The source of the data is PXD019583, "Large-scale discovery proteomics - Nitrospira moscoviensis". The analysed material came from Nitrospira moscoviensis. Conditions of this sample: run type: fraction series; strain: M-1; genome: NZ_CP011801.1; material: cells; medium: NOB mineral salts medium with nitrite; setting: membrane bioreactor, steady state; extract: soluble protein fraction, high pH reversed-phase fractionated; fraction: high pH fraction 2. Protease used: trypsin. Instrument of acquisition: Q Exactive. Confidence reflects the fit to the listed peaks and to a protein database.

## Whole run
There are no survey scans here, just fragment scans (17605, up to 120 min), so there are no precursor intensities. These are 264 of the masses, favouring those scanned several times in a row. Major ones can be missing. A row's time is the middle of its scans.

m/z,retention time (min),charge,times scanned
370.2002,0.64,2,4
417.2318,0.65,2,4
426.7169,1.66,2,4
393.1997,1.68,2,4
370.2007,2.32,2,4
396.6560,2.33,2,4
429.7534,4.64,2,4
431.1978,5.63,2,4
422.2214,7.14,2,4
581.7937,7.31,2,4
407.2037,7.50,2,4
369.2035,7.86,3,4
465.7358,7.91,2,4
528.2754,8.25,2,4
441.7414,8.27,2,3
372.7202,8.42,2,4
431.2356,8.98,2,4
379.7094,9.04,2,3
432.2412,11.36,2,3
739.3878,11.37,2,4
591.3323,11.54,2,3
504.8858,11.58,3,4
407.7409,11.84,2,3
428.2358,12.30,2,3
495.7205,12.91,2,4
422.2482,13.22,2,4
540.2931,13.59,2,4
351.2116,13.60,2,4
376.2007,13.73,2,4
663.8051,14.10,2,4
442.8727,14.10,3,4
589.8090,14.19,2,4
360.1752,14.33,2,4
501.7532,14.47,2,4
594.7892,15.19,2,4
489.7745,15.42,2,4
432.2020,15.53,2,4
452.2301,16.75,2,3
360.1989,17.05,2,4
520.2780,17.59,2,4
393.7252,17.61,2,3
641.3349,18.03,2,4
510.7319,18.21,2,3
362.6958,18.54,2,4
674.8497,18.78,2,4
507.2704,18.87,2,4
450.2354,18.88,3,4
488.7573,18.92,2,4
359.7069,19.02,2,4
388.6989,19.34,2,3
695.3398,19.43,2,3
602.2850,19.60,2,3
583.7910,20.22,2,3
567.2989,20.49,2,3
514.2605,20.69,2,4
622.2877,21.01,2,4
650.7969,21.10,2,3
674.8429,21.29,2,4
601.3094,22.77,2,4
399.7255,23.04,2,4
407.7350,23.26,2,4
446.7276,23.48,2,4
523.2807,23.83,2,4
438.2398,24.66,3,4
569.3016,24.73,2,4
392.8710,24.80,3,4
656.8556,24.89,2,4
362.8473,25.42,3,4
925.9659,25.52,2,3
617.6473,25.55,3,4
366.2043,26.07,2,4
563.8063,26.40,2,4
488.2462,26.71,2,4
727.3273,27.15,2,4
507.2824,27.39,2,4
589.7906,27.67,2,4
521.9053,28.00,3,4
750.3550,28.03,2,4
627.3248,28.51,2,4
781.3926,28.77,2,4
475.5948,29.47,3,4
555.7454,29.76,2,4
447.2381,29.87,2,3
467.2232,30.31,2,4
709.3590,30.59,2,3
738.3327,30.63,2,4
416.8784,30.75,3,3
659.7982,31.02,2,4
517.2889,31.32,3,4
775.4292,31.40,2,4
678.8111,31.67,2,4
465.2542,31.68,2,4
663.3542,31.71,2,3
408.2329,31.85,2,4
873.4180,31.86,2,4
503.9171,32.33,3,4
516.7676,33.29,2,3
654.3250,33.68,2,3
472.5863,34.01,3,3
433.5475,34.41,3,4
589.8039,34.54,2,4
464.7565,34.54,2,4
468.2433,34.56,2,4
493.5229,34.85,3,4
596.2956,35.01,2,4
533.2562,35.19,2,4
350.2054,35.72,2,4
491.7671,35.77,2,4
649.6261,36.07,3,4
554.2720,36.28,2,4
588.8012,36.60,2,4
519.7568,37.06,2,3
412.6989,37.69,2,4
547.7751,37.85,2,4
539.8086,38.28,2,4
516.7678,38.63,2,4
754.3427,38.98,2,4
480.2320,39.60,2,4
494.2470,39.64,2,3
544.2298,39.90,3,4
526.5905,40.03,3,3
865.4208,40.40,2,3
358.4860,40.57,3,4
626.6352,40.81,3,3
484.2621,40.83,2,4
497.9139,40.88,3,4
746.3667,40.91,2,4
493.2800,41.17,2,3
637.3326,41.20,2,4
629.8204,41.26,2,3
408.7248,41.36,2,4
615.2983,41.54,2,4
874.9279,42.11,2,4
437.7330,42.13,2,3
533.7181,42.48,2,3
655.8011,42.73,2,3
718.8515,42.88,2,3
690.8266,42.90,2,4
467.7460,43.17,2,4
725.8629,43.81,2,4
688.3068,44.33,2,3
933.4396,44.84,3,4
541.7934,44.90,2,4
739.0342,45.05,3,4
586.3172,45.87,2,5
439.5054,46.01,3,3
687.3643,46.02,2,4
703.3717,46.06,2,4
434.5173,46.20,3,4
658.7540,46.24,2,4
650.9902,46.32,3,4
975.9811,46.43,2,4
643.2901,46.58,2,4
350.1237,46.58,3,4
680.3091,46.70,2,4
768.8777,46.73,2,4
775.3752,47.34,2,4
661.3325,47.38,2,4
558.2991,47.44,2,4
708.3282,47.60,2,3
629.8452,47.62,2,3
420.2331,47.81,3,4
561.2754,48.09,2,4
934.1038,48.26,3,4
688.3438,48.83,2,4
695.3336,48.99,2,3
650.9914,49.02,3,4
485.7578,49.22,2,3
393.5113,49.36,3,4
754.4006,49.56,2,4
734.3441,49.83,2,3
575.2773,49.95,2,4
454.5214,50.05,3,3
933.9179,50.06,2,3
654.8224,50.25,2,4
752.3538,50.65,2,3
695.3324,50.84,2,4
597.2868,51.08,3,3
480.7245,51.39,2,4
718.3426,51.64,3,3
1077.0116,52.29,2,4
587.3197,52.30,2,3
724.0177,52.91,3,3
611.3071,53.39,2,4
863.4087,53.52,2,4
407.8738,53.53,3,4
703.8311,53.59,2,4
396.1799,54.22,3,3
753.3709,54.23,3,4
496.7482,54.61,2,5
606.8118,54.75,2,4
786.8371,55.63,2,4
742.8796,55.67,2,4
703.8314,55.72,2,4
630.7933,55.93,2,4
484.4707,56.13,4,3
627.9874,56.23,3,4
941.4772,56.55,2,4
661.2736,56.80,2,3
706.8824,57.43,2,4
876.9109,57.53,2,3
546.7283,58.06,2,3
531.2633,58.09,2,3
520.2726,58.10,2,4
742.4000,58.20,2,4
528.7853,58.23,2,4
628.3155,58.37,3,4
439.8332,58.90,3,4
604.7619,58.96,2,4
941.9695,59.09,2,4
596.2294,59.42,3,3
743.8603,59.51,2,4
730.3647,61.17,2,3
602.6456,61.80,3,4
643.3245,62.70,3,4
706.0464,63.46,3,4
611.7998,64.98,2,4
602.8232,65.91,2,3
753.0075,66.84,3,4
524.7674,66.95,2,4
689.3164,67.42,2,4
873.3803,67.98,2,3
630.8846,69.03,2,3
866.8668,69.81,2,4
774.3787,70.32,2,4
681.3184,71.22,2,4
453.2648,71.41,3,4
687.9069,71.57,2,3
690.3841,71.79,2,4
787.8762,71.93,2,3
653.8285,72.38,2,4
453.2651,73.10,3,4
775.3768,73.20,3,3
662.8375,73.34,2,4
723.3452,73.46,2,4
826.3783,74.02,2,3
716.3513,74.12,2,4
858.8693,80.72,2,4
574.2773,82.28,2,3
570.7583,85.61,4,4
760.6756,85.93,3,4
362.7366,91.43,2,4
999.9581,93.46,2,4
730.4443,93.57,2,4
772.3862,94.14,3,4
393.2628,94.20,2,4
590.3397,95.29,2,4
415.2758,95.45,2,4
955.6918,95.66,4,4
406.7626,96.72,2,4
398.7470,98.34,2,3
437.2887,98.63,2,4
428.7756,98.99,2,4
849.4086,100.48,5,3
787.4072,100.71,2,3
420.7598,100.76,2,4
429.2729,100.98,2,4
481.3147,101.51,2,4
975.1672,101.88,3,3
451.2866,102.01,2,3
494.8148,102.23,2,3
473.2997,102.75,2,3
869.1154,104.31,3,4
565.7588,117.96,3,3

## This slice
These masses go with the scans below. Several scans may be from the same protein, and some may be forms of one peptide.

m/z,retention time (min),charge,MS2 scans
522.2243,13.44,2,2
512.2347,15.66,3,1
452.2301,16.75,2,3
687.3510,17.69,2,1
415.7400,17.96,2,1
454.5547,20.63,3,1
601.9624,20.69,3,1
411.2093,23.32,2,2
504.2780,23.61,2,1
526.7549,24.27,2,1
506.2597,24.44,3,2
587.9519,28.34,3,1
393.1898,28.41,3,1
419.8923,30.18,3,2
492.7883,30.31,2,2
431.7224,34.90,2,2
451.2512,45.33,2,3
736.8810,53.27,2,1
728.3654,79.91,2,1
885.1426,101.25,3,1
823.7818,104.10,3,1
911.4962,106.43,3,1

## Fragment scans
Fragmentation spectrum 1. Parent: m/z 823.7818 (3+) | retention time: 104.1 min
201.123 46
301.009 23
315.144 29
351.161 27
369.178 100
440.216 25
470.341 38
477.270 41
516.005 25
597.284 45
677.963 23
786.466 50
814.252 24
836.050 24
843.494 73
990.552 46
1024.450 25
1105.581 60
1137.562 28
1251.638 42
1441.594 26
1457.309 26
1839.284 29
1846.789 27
Putative peptide: AWGISIIAAPGVDIDFGPLVATSAK
Estimated confidence: 90%
Ion assignments: 843.494 -> y9, 1105.581 -> y11, 786.466 -> y8, 990.552 -> y10, 201.123 -> y2-NH3, 597.284 -> int(PGVDID), 477.270 -> y5, 315.144 -> b3

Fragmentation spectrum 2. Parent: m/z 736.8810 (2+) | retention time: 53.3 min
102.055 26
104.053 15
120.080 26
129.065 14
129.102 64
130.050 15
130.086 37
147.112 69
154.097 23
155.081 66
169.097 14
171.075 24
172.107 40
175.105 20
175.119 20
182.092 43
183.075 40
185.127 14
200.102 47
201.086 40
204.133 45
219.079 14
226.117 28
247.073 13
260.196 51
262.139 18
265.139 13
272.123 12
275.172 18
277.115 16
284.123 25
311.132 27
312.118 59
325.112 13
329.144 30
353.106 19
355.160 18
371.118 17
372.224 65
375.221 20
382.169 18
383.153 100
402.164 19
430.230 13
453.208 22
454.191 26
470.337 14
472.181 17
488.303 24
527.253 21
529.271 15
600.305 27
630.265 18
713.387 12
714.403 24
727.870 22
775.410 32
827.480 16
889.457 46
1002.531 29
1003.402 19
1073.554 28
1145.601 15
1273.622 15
Putative peptide: QAEAALNSAELDLK
Estimated confidence: 99%
Ion assignments: 383.153 -> b4-NH3, 147.112 -> y1, 129.102 -> y1-H2O, 312.118 -> b3-NH3, 260.196 -> y2, 200.102 -> b2, 889.457 -> y8, 182.092 -> b2-H2O, 172.107 -> a2, 201.086 -> int(AE), 183.075 -> b2-NH3, 130.086 -> y1-NH3, 775.410 -> y7, 329.144 -> b3, 1002.531 -> y9, 311.132 -> b3-H2O, 454.191 -> b5-NH3, 102.055 -> imm E, 488.303 -> y4, 453.208 -> b5-H2O, 727.870 -> prec-H2O^2, 375.221 -> y3, 382.169 -> b4-H2O, 185.127 -> int(AL), 272.123 -> int(AEA)

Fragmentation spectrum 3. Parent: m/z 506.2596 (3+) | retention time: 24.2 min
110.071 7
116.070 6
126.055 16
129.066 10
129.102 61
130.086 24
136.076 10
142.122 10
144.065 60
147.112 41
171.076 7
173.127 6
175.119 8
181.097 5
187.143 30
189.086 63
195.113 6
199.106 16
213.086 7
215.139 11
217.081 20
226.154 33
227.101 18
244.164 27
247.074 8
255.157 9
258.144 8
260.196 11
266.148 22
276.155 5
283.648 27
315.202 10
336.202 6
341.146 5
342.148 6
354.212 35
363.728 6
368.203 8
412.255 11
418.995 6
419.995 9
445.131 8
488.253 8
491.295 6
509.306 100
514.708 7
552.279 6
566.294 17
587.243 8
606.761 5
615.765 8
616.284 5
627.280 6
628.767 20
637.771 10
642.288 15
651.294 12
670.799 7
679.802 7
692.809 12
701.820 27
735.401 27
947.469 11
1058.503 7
Putative peptide: DTPKQPDPEPPAPK
Estimated confidence: 99%
Ion assignments: 509.306 -> y5, 189.086 -> a2, 129.102 -> y1-H2O, 147.112 -> y1, 354.212 -> int(PKQ), 226.154 -> y2-H2O, 244.164 -> y2, 735.401 -> y7, 130.086 -> y1-NH3, 266.148 -> int(PPA), 217.081 -> b2, 566.294 -> int(PKQPD), 412.255 -> y4, 315.202 -> y3, 255.157 -> y5^2, 368.203 -> y7^2, 1058.503 -> y10-NH3, 552.279 -> b5-H2O, 341.146 -> int(QPD)

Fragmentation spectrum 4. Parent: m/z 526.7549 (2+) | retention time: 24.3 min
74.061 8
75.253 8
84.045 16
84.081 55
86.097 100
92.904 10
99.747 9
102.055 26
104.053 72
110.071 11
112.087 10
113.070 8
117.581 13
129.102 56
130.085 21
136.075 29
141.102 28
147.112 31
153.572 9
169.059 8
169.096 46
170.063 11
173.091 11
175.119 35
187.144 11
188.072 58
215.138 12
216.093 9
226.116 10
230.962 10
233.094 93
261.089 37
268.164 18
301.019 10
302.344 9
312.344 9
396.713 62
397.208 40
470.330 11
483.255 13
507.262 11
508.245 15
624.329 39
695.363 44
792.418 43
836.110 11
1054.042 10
Putative peptide: MEPAVQSYK
Estimated confidence: 99%
Ion assignments: 233.094 -> a2, 104.053 -> imm M, 396.713 -> y7^2, 129.102 -> y1-H2O, 84.081 -> imm K-NH3, 169.096 -> int(PA), 695.363 -> y6, 792.418 -> y7, 397.208 -> y3, 624.329 -> y5, 261.089 -> b2, 147.112 -> y1, 136.075 -> imm Y, 141.102 -> int(PA-CO), 102.055 -> imm E, 130.085 -> y1-NH3, 268.164 -> int(PAV), 84.045 -> imm E-H2O, 508.245 -> y4-NH3, 483.255 -> int(PAVQS), 507.262 -> y4-H2O

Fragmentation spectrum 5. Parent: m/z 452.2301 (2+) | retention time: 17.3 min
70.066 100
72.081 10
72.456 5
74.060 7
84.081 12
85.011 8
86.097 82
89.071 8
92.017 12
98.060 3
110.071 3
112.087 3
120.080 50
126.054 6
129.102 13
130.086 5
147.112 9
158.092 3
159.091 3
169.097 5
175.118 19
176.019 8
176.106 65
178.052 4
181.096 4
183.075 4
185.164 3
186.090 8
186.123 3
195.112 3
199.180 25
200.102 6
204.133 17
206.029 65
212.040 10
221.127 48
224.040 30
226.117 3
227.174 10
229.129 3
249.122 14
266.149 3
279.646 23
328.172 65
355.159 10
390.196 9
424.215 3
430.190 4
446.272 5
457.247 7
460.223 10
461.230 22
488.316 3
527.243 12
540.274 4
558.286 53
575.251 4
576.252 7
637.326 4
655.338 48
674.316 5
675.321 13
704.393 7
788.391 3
Putative peptide: FTPPAGEGK
Estimated confidence: 99%
Ion assignments: 70.066 -> imm P, 328.172 -> y7^2, 558.286 -> y6, 120.080 -> imm F, 221.127 -> a2, 655.338 -> y7, 279.646 -> y6^2, 461.230 -> y5, 204.133 -> y2, 249.122 -> b2, 129.102 -> y1-H2O, 84.081 -> imm K-NH3, 355.159 -> int(PAGE), 390.196 -> y4, 147.112 -> y1, 74.060 -> imm T, 130.086 -> y1-NH3, 169.097 -> int(PA), 637.326 -> y7-H2O, 540.274 -> y6-H2O, 195.112 -> int(PP), 266.149 -> int(PPA), 226.117 -> int(PAG), 186.123 -> y2-H2O

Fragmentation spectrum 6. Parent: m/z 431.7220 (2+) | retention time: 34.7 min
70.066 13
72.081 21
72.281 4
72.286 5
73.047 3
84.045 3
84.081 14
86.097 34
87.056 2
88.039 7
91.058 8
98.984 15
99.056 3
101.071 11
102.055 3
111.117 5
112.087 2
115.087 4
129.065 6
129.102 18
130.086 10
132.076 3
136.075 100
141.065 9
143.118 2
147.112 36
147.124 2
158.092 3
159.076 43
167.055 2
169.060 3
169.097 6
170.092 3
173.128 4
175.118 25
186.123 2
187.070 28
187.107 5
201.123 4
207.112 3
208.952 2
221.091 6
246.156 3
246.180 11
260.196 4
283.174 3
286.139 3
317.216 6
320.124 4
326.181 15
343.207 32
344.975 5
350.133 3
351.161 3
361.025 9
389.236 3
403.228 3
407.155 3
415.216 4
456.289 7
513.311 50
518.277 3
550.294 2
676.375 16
Putative peptide: DAYGLPAR
Estimated confidence: 99%
Ion assignments: 136.075 -> imm Y, 513.311 -> y5, 159.076 -> a2, 86.097 -> imm L/I, 343.207 -> y3, 187.070 -> b2, 175.118 -> y1, 676.375 -> y6, 326.181 -> y3-NH3, 70.066 -> imm P, 456.289 -> y4, 88.039 -> a1, 221.091 -> int(YG), 169.097 -> int(PA), 407.155 -> b4, 350.133 -> b3, 158.092 -> y1-NH3, 246.156 -> y2, 169.060 -> b2-H2O, 112.087 -> imm R-NH3

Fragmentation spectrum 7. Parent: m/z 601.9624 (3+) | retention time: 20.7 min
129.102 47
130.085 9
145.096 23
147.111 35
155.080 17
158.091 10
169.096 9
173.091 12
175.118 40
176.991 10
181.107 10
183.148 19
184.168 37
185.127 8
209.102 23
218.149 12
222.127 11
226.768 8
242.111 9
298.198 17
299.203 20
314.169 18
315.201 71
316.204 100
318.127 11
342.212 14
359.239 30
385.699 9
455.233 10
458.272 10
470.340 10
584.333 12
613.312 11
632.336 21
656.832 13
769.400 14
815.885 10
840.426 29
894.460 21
Putative peptide: ATSETSSAQVAHSSPVSR isolated at M+2
Estimated confidence: 90%
Ion assignments: 175.118 -> y1, 840.426 -> y8, 145.096 -> a2, 632.336 -> y6, 155.080 -> b2-H2O, 769.400 -> y7, 656.832 -> y13^2, 173.091 -> b2, 318.127 -> int(TSE), 613.312 -> y12^2, 458.272 -> y4, 158.091 -> y1-NH3, 242.111 -> b3-H2O

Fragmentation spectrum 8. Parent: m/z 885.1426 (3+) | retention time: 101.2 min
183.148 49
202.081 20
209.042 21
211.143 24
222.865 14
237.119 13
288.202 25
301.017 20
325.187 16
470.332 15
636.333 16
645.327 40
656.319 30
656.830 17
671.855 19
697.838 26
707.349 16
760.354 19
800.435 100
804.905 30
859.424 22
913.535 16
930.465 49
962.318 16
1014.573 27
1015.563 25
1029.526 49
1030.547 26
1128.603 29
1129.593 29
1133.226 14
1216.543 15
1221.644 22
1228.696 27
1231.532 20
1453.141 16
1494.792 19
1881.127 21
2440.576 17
Putative peptide: LAPINVQNVVTYNVVVAVDNQDLR
Estimated confidence: 90%
Ion assignments: 930.465 -> y8, 1029.526 -> y9, 645.327 -> y5, 1128.603 -> y10, 288.202 -> y2, 859.424 -> y7, 760.354 -> y6, 325.187 -> int(PIN)

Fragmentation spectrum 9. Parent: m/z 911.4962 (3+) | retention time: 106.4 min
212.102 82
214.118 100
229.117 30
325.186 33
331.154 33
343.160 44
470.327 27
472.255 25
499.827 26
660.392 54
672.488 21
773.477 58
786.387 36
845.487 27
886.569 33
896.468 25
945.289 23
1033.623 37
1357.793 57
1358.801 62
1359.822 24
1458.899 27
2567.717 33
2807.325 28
Putative peptide: NVEVGQTVAASFATPNLFLIALDLTK
Estimated confidence: 90%
Ion assignments: 214.118 -> b2, 212.102 -> int(PN), 1358.801 -> y12+i, 773.477 -> y7, 1357.793 -> y12, 660.392 -> y6, 343.160 -> b3, 1033.623 -> y9, 886.569 -> y8, 325.186 -> int(PNL), 229.117 -> int(VE), 472.255 -> int(PNLF)

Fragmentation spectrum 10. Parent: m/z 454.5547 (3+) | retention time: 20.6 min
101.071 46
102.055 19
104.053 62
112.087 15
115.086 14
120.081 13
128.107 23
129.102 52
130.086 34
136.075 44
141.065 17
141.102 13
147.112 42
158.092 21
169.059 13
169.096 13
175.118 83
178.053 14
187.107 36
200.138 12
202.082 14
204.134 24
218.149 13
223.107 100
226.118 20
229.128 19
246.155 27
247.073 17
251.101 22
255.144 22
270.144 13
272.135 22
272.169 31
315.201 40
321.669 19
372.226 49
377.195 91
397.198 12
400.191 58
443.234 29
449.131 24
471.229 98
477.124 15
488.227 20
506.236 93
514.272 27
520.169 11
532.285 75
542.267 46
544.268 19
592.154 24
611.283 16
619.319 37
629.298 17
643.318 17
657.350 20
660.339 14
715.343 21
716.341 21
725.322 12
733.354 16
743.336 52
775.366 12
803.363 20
Putative peptide: RDQAASNLEMAR
Estimated confidence: 99%
Ion assignments: 471.229 -> b4, 506.236 -> y4, 377.195 -> y3, 175.118 -> y1, 104.053 -> imm M, 400.191 -> b3, 743.336 -> b7, 101.071 -> imm Q, 542.267 -> b5, 619.319 -> y5, 443.234 -> a4, 514.272 -> a5, 246.155 -> y2, 272.135 -> b2, 716.341 -> y6-NH3, 158.092 -> y1-NH3, 715.343 -> y6-H2O, 803.363 -> y7-NH3, 488.227 -> y4-H2O, 229.128 -> y2-NH3, 102.055 -> imm E, 629.298 -> b6, 611.283 -> b6-H2O, 733.354 -> y6, 112.087 -> imm R-NH3, 202.082 -> int(SN), 725.322 -> b7-H2O

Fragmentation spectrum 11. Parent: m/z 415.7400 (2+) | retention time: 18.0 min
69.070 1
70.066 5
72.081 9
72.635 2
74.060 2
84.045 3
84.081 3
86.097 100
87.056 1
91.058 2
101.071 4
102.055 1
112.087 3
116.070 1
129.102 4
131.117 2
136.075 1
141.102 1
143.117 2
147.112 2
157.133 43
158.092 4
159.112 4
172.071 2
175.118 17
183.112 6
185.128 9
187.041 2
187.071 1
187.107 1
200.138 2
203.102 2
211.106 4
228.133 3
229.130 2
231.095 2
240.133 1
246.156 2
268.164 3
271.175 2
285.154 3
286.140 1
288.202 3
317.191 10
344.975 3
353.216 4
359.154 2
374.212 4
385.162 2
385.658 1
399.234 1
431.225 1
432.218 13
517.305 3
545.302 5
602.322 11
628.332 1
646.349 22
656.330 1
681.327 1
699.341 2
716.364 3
Putative peptide: AITEQIR
Estimated confidence: 60%
Ion assignments: 86.097 -> imm L/I, 157.133 -> a2, 646.349 -> y5, 175.118 -> y1, 185.128 -> b2, 545.302 -> y4, 101.071 -> imm Q, 158.092 -> y1-NH3, 268.164 -> b3-H2O, 84.045 -> imm E-H2O, 288.202 -> y2, 112.087 -> imm R-NH3, 74.060 -> imm T, 203.102 -> int(TE-CO), 231.095 -> int(TE), 359.154 -> int(TEQ), 271.175 -> y2-NH3, 102.055 -> imm E, 399.234 -> y3-NH3, 628.332 -> y5-H2O
Likely also present: LNGIDAAR, 2+, precursor 415.23. Ions: 228.133 -> b2, 246.156 -> y2, 285.154 -> b3, 317.191 -> y3, 432.218 -> y4, 602.322 -> y6, 716.364 -> y7

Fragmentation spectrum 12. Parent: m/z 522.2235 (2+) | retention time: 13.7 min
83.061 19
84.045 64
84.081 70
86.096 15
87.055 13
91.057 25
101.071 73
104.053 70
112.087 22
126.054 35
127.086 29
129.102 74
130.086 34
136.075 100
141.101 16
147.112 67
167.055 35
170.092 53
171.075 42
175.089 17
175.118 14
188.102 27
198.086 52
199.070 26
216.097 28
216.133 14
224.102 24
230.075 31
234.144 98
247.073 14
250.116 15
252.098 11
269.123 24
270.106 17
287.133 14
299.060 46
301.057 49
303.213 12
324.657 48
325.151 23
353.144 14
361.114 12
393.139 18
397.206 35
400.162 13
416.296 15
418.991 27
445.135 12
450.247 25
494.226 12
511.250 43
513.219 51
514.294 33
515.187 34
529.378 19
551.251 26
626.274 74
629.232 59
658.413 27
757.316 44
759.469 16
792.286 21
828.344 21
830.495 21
Putative peptide: QSAMDNYSK
Estimated confidence: 99%
Ion assignments: 136.075 -> imm Y, 234.144 -> y2, 129.102 -> y1-H2O, 626.274 -> y5, 101.071 -> a1, 104.053 -> imm M, 84.081 -> imm K-NH3, 147.112 -> y1, 84.045 -> imm Q-NH3, 629.232 -> b6-H2O, 198.086 -> b2-H2O, 513.219 -> prec-H2O^2, 757.316 -> y6, 511.250 -> y4, 397.206 -> y3, 130.086 -> y1-NH3, 515.187 -> b5-H2O, 230.075 -> int(DN), 216.097 -> b2, 188.102 -> a2, 199.070 -> b2-NH3, 269.123 -> b3-H2O, 828.344 -> y7, 792.286 -> b7-H2O, 393.139 -> int(DNY), 270.106 -> b3-NH3, 216.133 -> y2-H2O, 287.133 -> b3, 247.073 -> int(MD), 87.055 -> imm N, 400.162 -> b4-H2O, 494.226 -> y4-NH3, 361.114 -> int(MDN)

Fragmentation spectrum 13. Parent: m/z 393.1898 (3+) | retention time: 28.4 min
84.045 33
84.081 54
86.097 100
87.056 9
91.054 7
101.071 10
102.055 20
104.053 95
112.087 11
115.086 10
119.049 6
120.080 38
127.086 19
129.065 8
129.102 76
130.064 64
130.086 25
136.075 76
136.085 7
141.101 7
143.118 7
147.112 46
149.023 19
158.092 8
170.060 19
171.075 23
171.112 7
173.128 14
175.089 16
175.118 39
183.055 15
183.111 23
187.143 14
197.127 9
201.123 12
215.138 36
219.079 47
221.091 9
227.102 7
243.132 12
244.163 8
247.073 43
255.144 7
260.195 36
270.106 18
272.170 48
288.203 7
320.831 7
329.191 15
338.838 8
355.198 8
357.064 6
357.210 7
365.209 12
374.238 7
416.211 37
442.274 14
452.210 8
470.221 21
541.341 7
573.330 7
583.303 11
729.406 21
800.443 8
Putative peptide: MDMAPEKDLK
Estimated confidence: 99%
Ion assignments: 86.097 -> imm L/I, 104.053 -> imm M, 129.102 -> y1-H2O, 84.081 -> imm K-NH3, 219.079 -> a2, 147.112 -> y1, 247.073 -> b2, 260.195 -> y2, 84.045 -> imm E-H2O, 130.086 -> y1-NH3, 470.221 -> int(PEKD), 729.406 -> y6, 102.055 -> imm E, 365.209 -> y6^2, 583.303 -> int(PEKDL), 355.198 -> int(PEK), 800.443 -> y7, 357.210 -> y3-H2O

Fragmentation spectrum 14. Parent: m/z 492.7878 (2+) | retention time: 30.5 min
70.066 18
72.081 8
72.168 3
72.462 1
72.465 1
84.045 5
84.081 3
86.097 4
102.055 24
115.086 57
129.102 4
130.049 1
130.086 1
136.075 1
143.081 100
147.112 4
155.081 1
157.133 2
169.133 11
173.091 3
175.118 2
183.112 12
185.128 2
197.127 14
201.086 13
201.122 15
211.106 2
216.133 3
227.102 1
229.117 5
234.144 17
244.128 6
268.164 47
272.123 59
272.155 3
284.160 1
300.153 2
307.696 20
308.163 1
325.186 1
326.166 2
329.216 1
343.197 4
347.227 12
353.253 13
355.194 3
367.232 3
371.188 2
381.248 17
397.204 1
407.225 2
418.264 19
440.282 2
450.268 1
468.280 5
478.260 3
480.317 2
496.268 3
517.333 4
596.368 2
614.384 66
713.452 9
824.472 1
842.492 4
Putative peptide: AAEVPVAISK
Estimated confidence: 99%
Ion assignments: 143.081 -> b2, 614.384 -> y6, 272.123 -> b3, 115.086 -> a2, 268.164 -> int(PVA), 102.055 -> imm E, 307.696 -> y6^2, 418.264 -> y4, 70.066 -> imm P, 234.144 -> y2, 381.248 -> int(PVAI), 201.122 -> int(IS), 197.127 -> int(VP), 201.086 -> int(AE), 347.227 -> y3, 183.112 -> int(IS-H2O), 169.133 -> int(VP-CO), 713.452 -> y7, 72.081 -> imm V, 244.128 -> a3, 84.045 -> imm E-H2O, 229.117 -> int(EV), 468.280 -> int(PVAIS), 86.097 -> imm L/I, 147.112 -> y1, 517.333 -> y5, 129.102 -> y1-H2O, 842.492 -> y8, 343.197 -> a4, 367.232 -> int(VPVA), 173.091 -> int(AE-CO), 84.081 -> imm K-NH3, 216.133 -> y2-H2O, 300.153 -> int(AEV), 596.368 -> y6-H2O, 371.188 -> b4, 211.106 -> int(EV-H2O), 157.133 -> int(AI-CO), 185.128 -> int(AI), 130.086 -> y1-NH3, 329.216 -> y3-H2O, 397.204 -> int(AEVP)

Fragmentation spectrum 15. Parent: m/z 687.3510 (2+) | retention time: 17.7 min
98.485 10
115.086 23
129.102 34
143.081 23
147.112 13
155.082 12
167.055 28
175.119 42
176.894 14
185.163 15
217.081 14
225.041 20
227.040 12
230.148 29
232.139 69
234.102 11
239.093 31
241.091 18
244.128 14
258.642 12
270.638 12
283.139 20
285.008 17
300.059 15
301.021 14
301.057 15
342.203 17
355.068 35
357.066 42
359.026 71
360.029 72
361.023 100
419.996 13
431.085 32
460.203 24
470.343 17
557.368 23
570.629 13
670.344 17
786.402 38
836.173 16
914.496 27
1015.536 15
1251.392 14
Putative peptide: unassigned

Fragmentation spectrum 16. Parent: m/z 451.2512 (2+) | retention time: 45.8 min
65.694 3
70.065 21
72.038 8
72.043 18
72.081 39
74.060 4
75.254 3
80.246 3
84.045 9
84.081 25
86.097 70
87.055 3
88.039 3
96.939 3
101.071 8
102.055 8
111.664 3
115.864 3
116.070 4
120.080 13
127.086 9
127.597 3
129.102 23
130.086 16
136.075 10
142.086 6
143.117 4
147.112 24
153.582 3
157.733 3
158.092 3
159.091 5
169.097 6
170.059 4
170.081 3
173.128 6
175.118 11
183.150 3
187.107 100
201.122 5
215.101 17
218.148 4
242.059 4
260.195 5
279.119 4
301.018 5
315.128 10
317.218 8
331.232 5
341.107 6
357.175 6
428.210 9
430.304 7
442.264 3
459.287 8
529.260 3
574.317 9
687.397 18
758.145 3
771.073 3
Putative peptide: DVLDQALK
Estimated confidence: 99%
Ion assignments: 187.107 -> a2, 86.097 -> imm L/I, 72.081 -> imm V, 84.081 -> imm K-NH3, 147.112 -> y1, 129.102 -> y1-H2O, 687.397 -> y6, 215.101 -> b2, 130.086 -> y1-NH3, 315.128 -> int(DQA), 84.045 -> imm Q-NH3, 428.210 -> int(LDQA), 574.317 -> y5, 101.071 -> imm Q, 459.287 -> y4, 357.175 -> int(LDQ), 260.195 -> y2, 331.232 -> y3, 442.264 -> y4-NH3, 88.039 -> a1

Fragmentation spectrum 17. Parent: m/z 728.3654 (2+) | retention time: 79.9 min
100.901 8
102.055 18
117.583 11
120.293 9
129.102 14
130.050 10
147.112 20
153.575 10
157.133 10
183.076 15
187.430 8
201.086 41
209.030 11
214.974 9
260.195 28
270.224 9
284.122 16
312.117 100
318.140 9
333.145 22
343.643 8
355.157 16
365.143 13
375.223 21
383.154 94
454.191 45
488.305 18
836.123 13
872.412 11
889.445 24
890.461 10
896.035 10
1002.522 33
Relative to scan 2, the neutral mass is about 17.03 Da lighter. Shared peaks include that scan's y1, y2, y3 and y4. Shifted by that mass: scan 2's b2 to 183.076, b3 to 312.117.
Putative peptide: [Gln->pyro-Glu]-QAEAALNSAELDLK
Estimated confidence: 99%
Ion assignments: 312.117 -> b3, 383.154 -> b4, 454.191 -> b5, 201.086 -> int(AE), 260.195 -> y2, 375.223 -> y3, 147.112 -> y1, 102.055 -> imm E, 488.305 -> y4, 284.122 -> a3, 355.157 -> a4, 183.076 -> b2, 129.102 -> y1-H2O, 365.143 -> b4-H2O

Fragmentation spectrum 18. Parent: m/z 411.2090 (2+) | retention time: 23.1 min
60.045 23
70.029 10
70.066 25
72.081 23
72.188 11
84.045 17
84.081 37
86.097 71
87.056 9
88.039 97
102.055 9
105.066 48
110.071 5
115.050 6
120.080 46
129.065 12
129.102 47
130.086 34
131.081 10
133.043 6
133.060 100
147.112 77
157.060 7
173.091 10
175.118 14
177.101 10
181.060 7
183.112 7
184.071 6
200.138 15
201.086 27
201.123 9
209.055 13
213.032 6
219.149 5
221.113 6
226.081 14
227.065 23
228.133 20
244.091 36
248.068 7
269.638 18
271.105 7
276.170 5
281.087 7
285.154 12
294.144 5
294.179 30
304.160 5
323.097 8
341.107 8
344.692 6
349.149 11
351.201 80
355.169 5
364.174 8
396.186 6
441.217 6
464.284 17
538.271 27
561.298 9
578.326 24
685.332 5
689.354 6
Putative peptide: DQNIGFK
Estimated confidence: 99%
Ion assignments: 88.039 -> a1, 351.201 -> y3, 147.112 -> y1, 86.097 -> imm L/I, 129.102 -> y1-H2O, 120.080 -> imm F, 84.081 -> imm K-NH3, 244.091 -> b2, 130.086 -> y1-NH3, 294.179 -> y2, 578.326 -> y5, 227.065 -> b2-NH3, 228.133 -> int(NI), 464.284 -> y4, 84.045 -> imm Q-NH3, 200.138 -> int(NI-CO), 226.081 -> b2-H2O, 285.154 -> int(NIG), 87.056 -> imm N, 561.298 -> y5-NH3, 341.107 -> b3-NH3, 689.354 -> y6-NH3, 276.170 -> y2-H2O

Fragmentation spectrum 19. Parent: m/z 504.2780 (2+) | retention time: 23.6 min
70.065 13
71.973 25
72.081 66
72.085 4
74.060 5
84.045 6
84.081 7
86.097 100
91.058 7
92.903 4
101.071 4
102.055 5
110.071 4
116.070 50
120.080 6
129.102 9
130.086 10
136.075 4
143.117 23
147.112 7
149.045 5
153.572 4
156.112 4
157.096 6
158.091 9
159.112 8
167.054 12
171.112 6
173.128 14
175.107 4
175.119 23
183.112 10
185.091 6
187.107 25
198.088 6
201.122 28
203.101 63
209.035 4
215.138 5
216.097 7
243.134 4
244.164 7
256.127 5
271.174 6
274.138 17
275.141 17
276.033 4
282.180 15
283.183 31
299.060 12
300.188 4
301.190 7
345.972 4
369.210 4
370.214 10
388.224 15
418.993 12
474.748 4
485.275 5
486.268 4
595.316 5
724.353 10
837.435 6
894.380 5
Putative peptide: GIIEEYRK
Estimated confidence: 98%
Ion assignments: 86.097 -> imm L/I, 143.117 -> a2, 130.086 -> y1-NH3, 724.353 -> y5, 129.102 -> y1-H2O, 147.112 -> y1, 84.081 -> imm K-NH3, 84.045 -> imm E-H2O, 837.435 -> y6, 171.112 -> b2, 102.055 -> imm E, 595.316 -> y4, 136.075 -> imm Y

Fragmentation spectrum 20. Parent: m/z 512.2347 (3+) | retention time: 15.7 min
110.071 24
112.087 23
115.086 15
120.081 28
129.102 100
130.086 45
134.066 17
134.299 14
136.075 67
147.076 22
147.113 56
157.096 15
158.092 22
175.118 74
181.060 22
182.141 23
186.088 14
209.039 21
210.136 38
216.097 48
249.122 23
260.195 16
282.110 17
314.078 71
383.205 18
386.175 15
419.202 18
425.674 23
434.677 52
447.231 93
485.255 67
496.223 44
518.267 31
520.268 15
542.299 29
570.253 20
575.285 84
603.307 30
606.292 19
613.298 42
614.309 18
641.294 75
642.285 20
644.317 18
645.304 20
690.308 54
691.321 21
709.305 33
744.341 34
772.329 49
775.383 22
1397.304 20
Putative peptide: NDRPSAMADGAGQSR isolated at M+2
Estimated confidence: 99%
Ion assignments: 447.231 -> y4, 575.285 -> y6, 641.294 -> b6, 175.118 -> y1, 690.308 -> y7, 772.329 -> b7, 613.298 -> a6, 744.341 -> y8-NH3, 518.267 -> y5, 112.087 -> imm R-NH3, 158.092 -> y1-NH3, 570.253 -> b5, 386.175 -> b3

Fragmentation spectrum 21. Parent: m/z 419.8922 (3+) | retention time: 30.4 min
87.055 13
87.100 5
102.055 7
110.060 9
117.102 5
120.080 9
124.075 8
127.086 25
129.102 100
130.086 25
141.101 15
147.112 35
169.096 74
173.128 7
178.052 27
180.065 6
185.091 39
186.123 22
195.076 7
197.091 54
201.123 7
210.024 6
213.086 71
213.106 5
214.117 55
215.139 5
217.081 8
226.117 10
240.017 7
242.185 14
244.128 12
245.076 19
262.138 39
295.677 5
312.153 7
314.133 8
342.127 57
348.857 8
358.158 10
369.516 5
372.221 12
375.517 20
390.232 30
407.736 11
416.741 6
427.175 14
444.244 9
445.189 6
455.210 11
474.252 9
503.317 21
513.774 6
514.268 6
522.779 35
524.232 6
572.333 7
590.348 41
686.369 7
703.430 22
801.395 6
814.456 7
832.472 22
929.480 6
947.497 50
Putative peptide: VNPDELSLKDK
Estimated confidence: 99%
Ion assignments: 129.102 -> y1-H2O, 213.086 -> int(PD), 342.127 -> int(PDE), 214.117 -> b2, 197.091 -> b2-NH3, 947.497 -> y8, 590.348 -> y5, 262.138 -> y2, 185.091 -> int(PD-CO), 147.112 -> y1, 522.779 -> y9^2, 390.232 -> y3, 130.086 -> y1-NH3, 703.430 -> y6, 832.472 -> y7, 186.123 -> a2, 503.317 -> y4, 245.076 -> int(DE), 242.185 -> int(LK), 87.055 -> imm N, 372.221 -> y3-H2O, 244.128 -> y2-H2O, 407.736 -> y7-H2O^2, 455.210 -> int(PDEL), 358.158 -> int(DEL), 444.244 -> int(SLKD), 474.252 -> y8^2, 217.081 -> int(DE-CO), 348.857 -> y9^3, 173.128 -> int(LS-CO), 572.333 -> y5-H2O, 814.456 -> y7-H2O, 102.055 -> imm E, 201.123 -> int(LS), 513.774 -> y9-H2O^2, 445.189 -> int(DELS), 929.480 -> y8-H2O, 416.741 -> y7^2, 514.268 -> y9-NH3^2, 295.677 -> y5^2

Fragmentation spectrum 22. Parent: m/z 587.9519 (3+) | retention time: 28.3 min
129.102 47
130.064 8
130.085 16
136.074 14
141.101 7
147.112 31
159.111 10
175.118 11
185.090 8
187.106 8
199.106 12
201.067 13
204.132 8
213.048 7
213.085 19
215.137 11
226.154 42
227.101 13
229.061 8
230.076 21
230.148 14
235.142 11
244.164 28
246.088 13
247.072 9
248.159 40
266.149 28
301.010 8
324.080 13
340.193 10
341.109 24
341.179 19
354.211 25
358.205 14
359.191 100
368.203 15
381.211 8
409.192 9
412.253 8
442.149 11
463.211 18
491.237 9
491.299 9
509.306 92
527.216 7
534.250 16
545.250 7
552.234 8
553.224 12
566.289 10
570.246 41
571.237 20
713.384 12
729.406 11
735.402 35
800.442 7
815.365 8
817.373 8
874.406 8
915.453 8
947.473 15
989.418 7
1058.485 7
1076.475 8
Against scan 3, the neutral mass is about 245.08 Da heavier. The peaks in common include scan 3's y1, y2, y4, y5, y7 and y7^2.
Putative peptide: MNDTPKQPDPEPPAPK
Estimated confidence: 90%
Ion assignments: 509.306 -> y5, 129.102 -> y1-H2O, 226.154 -> y2-H2O, 735.402 -> y7, 147.112 -> y1, 244.164 -> y2, 266.149 -> int(PPA), 354.211 -> int(PKQ), 130.085 -> y1-NH3, 947.473 -> y9, 368.203 -> y7^2, 246.088 -> b2, 566.289 -> int(PKQPD), 412.253 -> y4, 229.061 -> b2-NH3, 815.365 -> b7

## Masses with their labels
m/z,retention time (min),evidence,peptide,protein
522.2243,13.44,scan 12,QSAMDNYSK,Uncharacterized protein (A0A0K2GK44)
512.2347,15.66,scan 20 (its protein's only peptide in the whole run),NDRPSAMADGAGQSR isolated at M+2,Response regulatory domain-containing protein (A0A0K2GIB5) (rests on one peptide)
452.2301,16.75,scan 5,FTPPAGEGK,macA
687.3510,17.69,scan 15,unknown,-
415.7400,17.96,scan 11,AITEQIR (uncertain),-
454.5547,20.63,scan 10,RDQAASNLEMAR,macA
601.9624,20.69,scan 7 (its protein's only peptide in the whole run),ATSETSSAQVAHSSPVSR isolated at M+2,Oxygen sensor histidine kinase NreB (A0A0K2GDB4) (rests on one peptide)
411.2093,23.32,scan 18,DQNIGFK,Putative Fe-S oxidoreductase (A0A0K2GIF4)
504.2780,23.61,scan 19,GIIEEYRK,thrC
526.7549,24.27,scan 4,MEPAVQSYK,Uncharacterized protein (A0A0K2GK44)
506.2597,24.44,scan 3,DTPKQPDPEPPAPK,Uncharacterized protein (A0A0K2G822)
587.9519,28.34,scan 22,MNDTPKQPDPEPPAPK,Uncharacterized protein (A0A0K2G822)
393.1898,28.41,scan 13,MDMAPEKDLK,Iron-sulfur cluster carrier protein (A0A0K2G844)
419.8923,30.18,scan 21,VNPDELSLKDK,rpsE
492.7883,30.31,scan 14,AAEVPVAISK,rpsE
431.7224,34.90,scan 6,DAYGLPAR,Putative Fe-S oxidoreductase (A0A0K2GIF4)
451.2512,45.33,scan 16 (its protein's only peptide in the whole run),DVLDQALK,histidine kinase (A0A0K2GGQ3) (rests on one peptide)
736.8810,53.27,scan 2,QAEAALNSAELDLK,macA
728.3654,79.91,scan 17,[Gln->pyro-Glu]-QAEAALNSAELDLK,macA
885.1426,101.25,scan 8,LAPINVQNVVTYNVVVAVDNQDLR,macA
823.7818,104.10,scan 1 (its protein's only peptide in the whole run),AWGISIIAAPGVDIDFGPLVATSAK,DUF3047 domain-containing protein (A0A0K2GGH3) (rests on one peptide)
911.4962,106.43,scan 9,NVEVGQTVAASFATPNLFLIALDLTK,macA

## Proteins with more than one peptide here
- Scans 2, 5, 8, 9, 10 and 17: 5 peptides of Putative Efflux transporter, RND family, MFP subunit, Macrolide-specific efflux protein (macA, A0A0K2G941). These scans cover residues 98-109, 166-179, 195-220, 262-285 and 314-322 of its 415 residues.
- Scans 3 and 22: 2 peptides of Uncharacterized protein (NITMOv2_0685, A0A0K2G822). These scans cover residues 1-16 of its 57 residues.
- Scans 4 and 12: 2 peptides of Uncharacterized protein (NITMOv2_4861, A0A0K2GK44). These scans cover residues 214-222 and 317-325 of its 351 residues.
- Scans 6 and 18: 2 peptides of Putative Fe-S oxidoreductase (NITMOv2_4340, A0A0K2GIF4). These scans cover residues 324-330 and 418-425 of its 432 residues.
- Scans 14 and 21: 2 peptides of Small ribosomal subunit protein uS5 (rpsE, A0A0K2G9K2). These scans cover residues 3-13 and 52-61 of its 169 residues.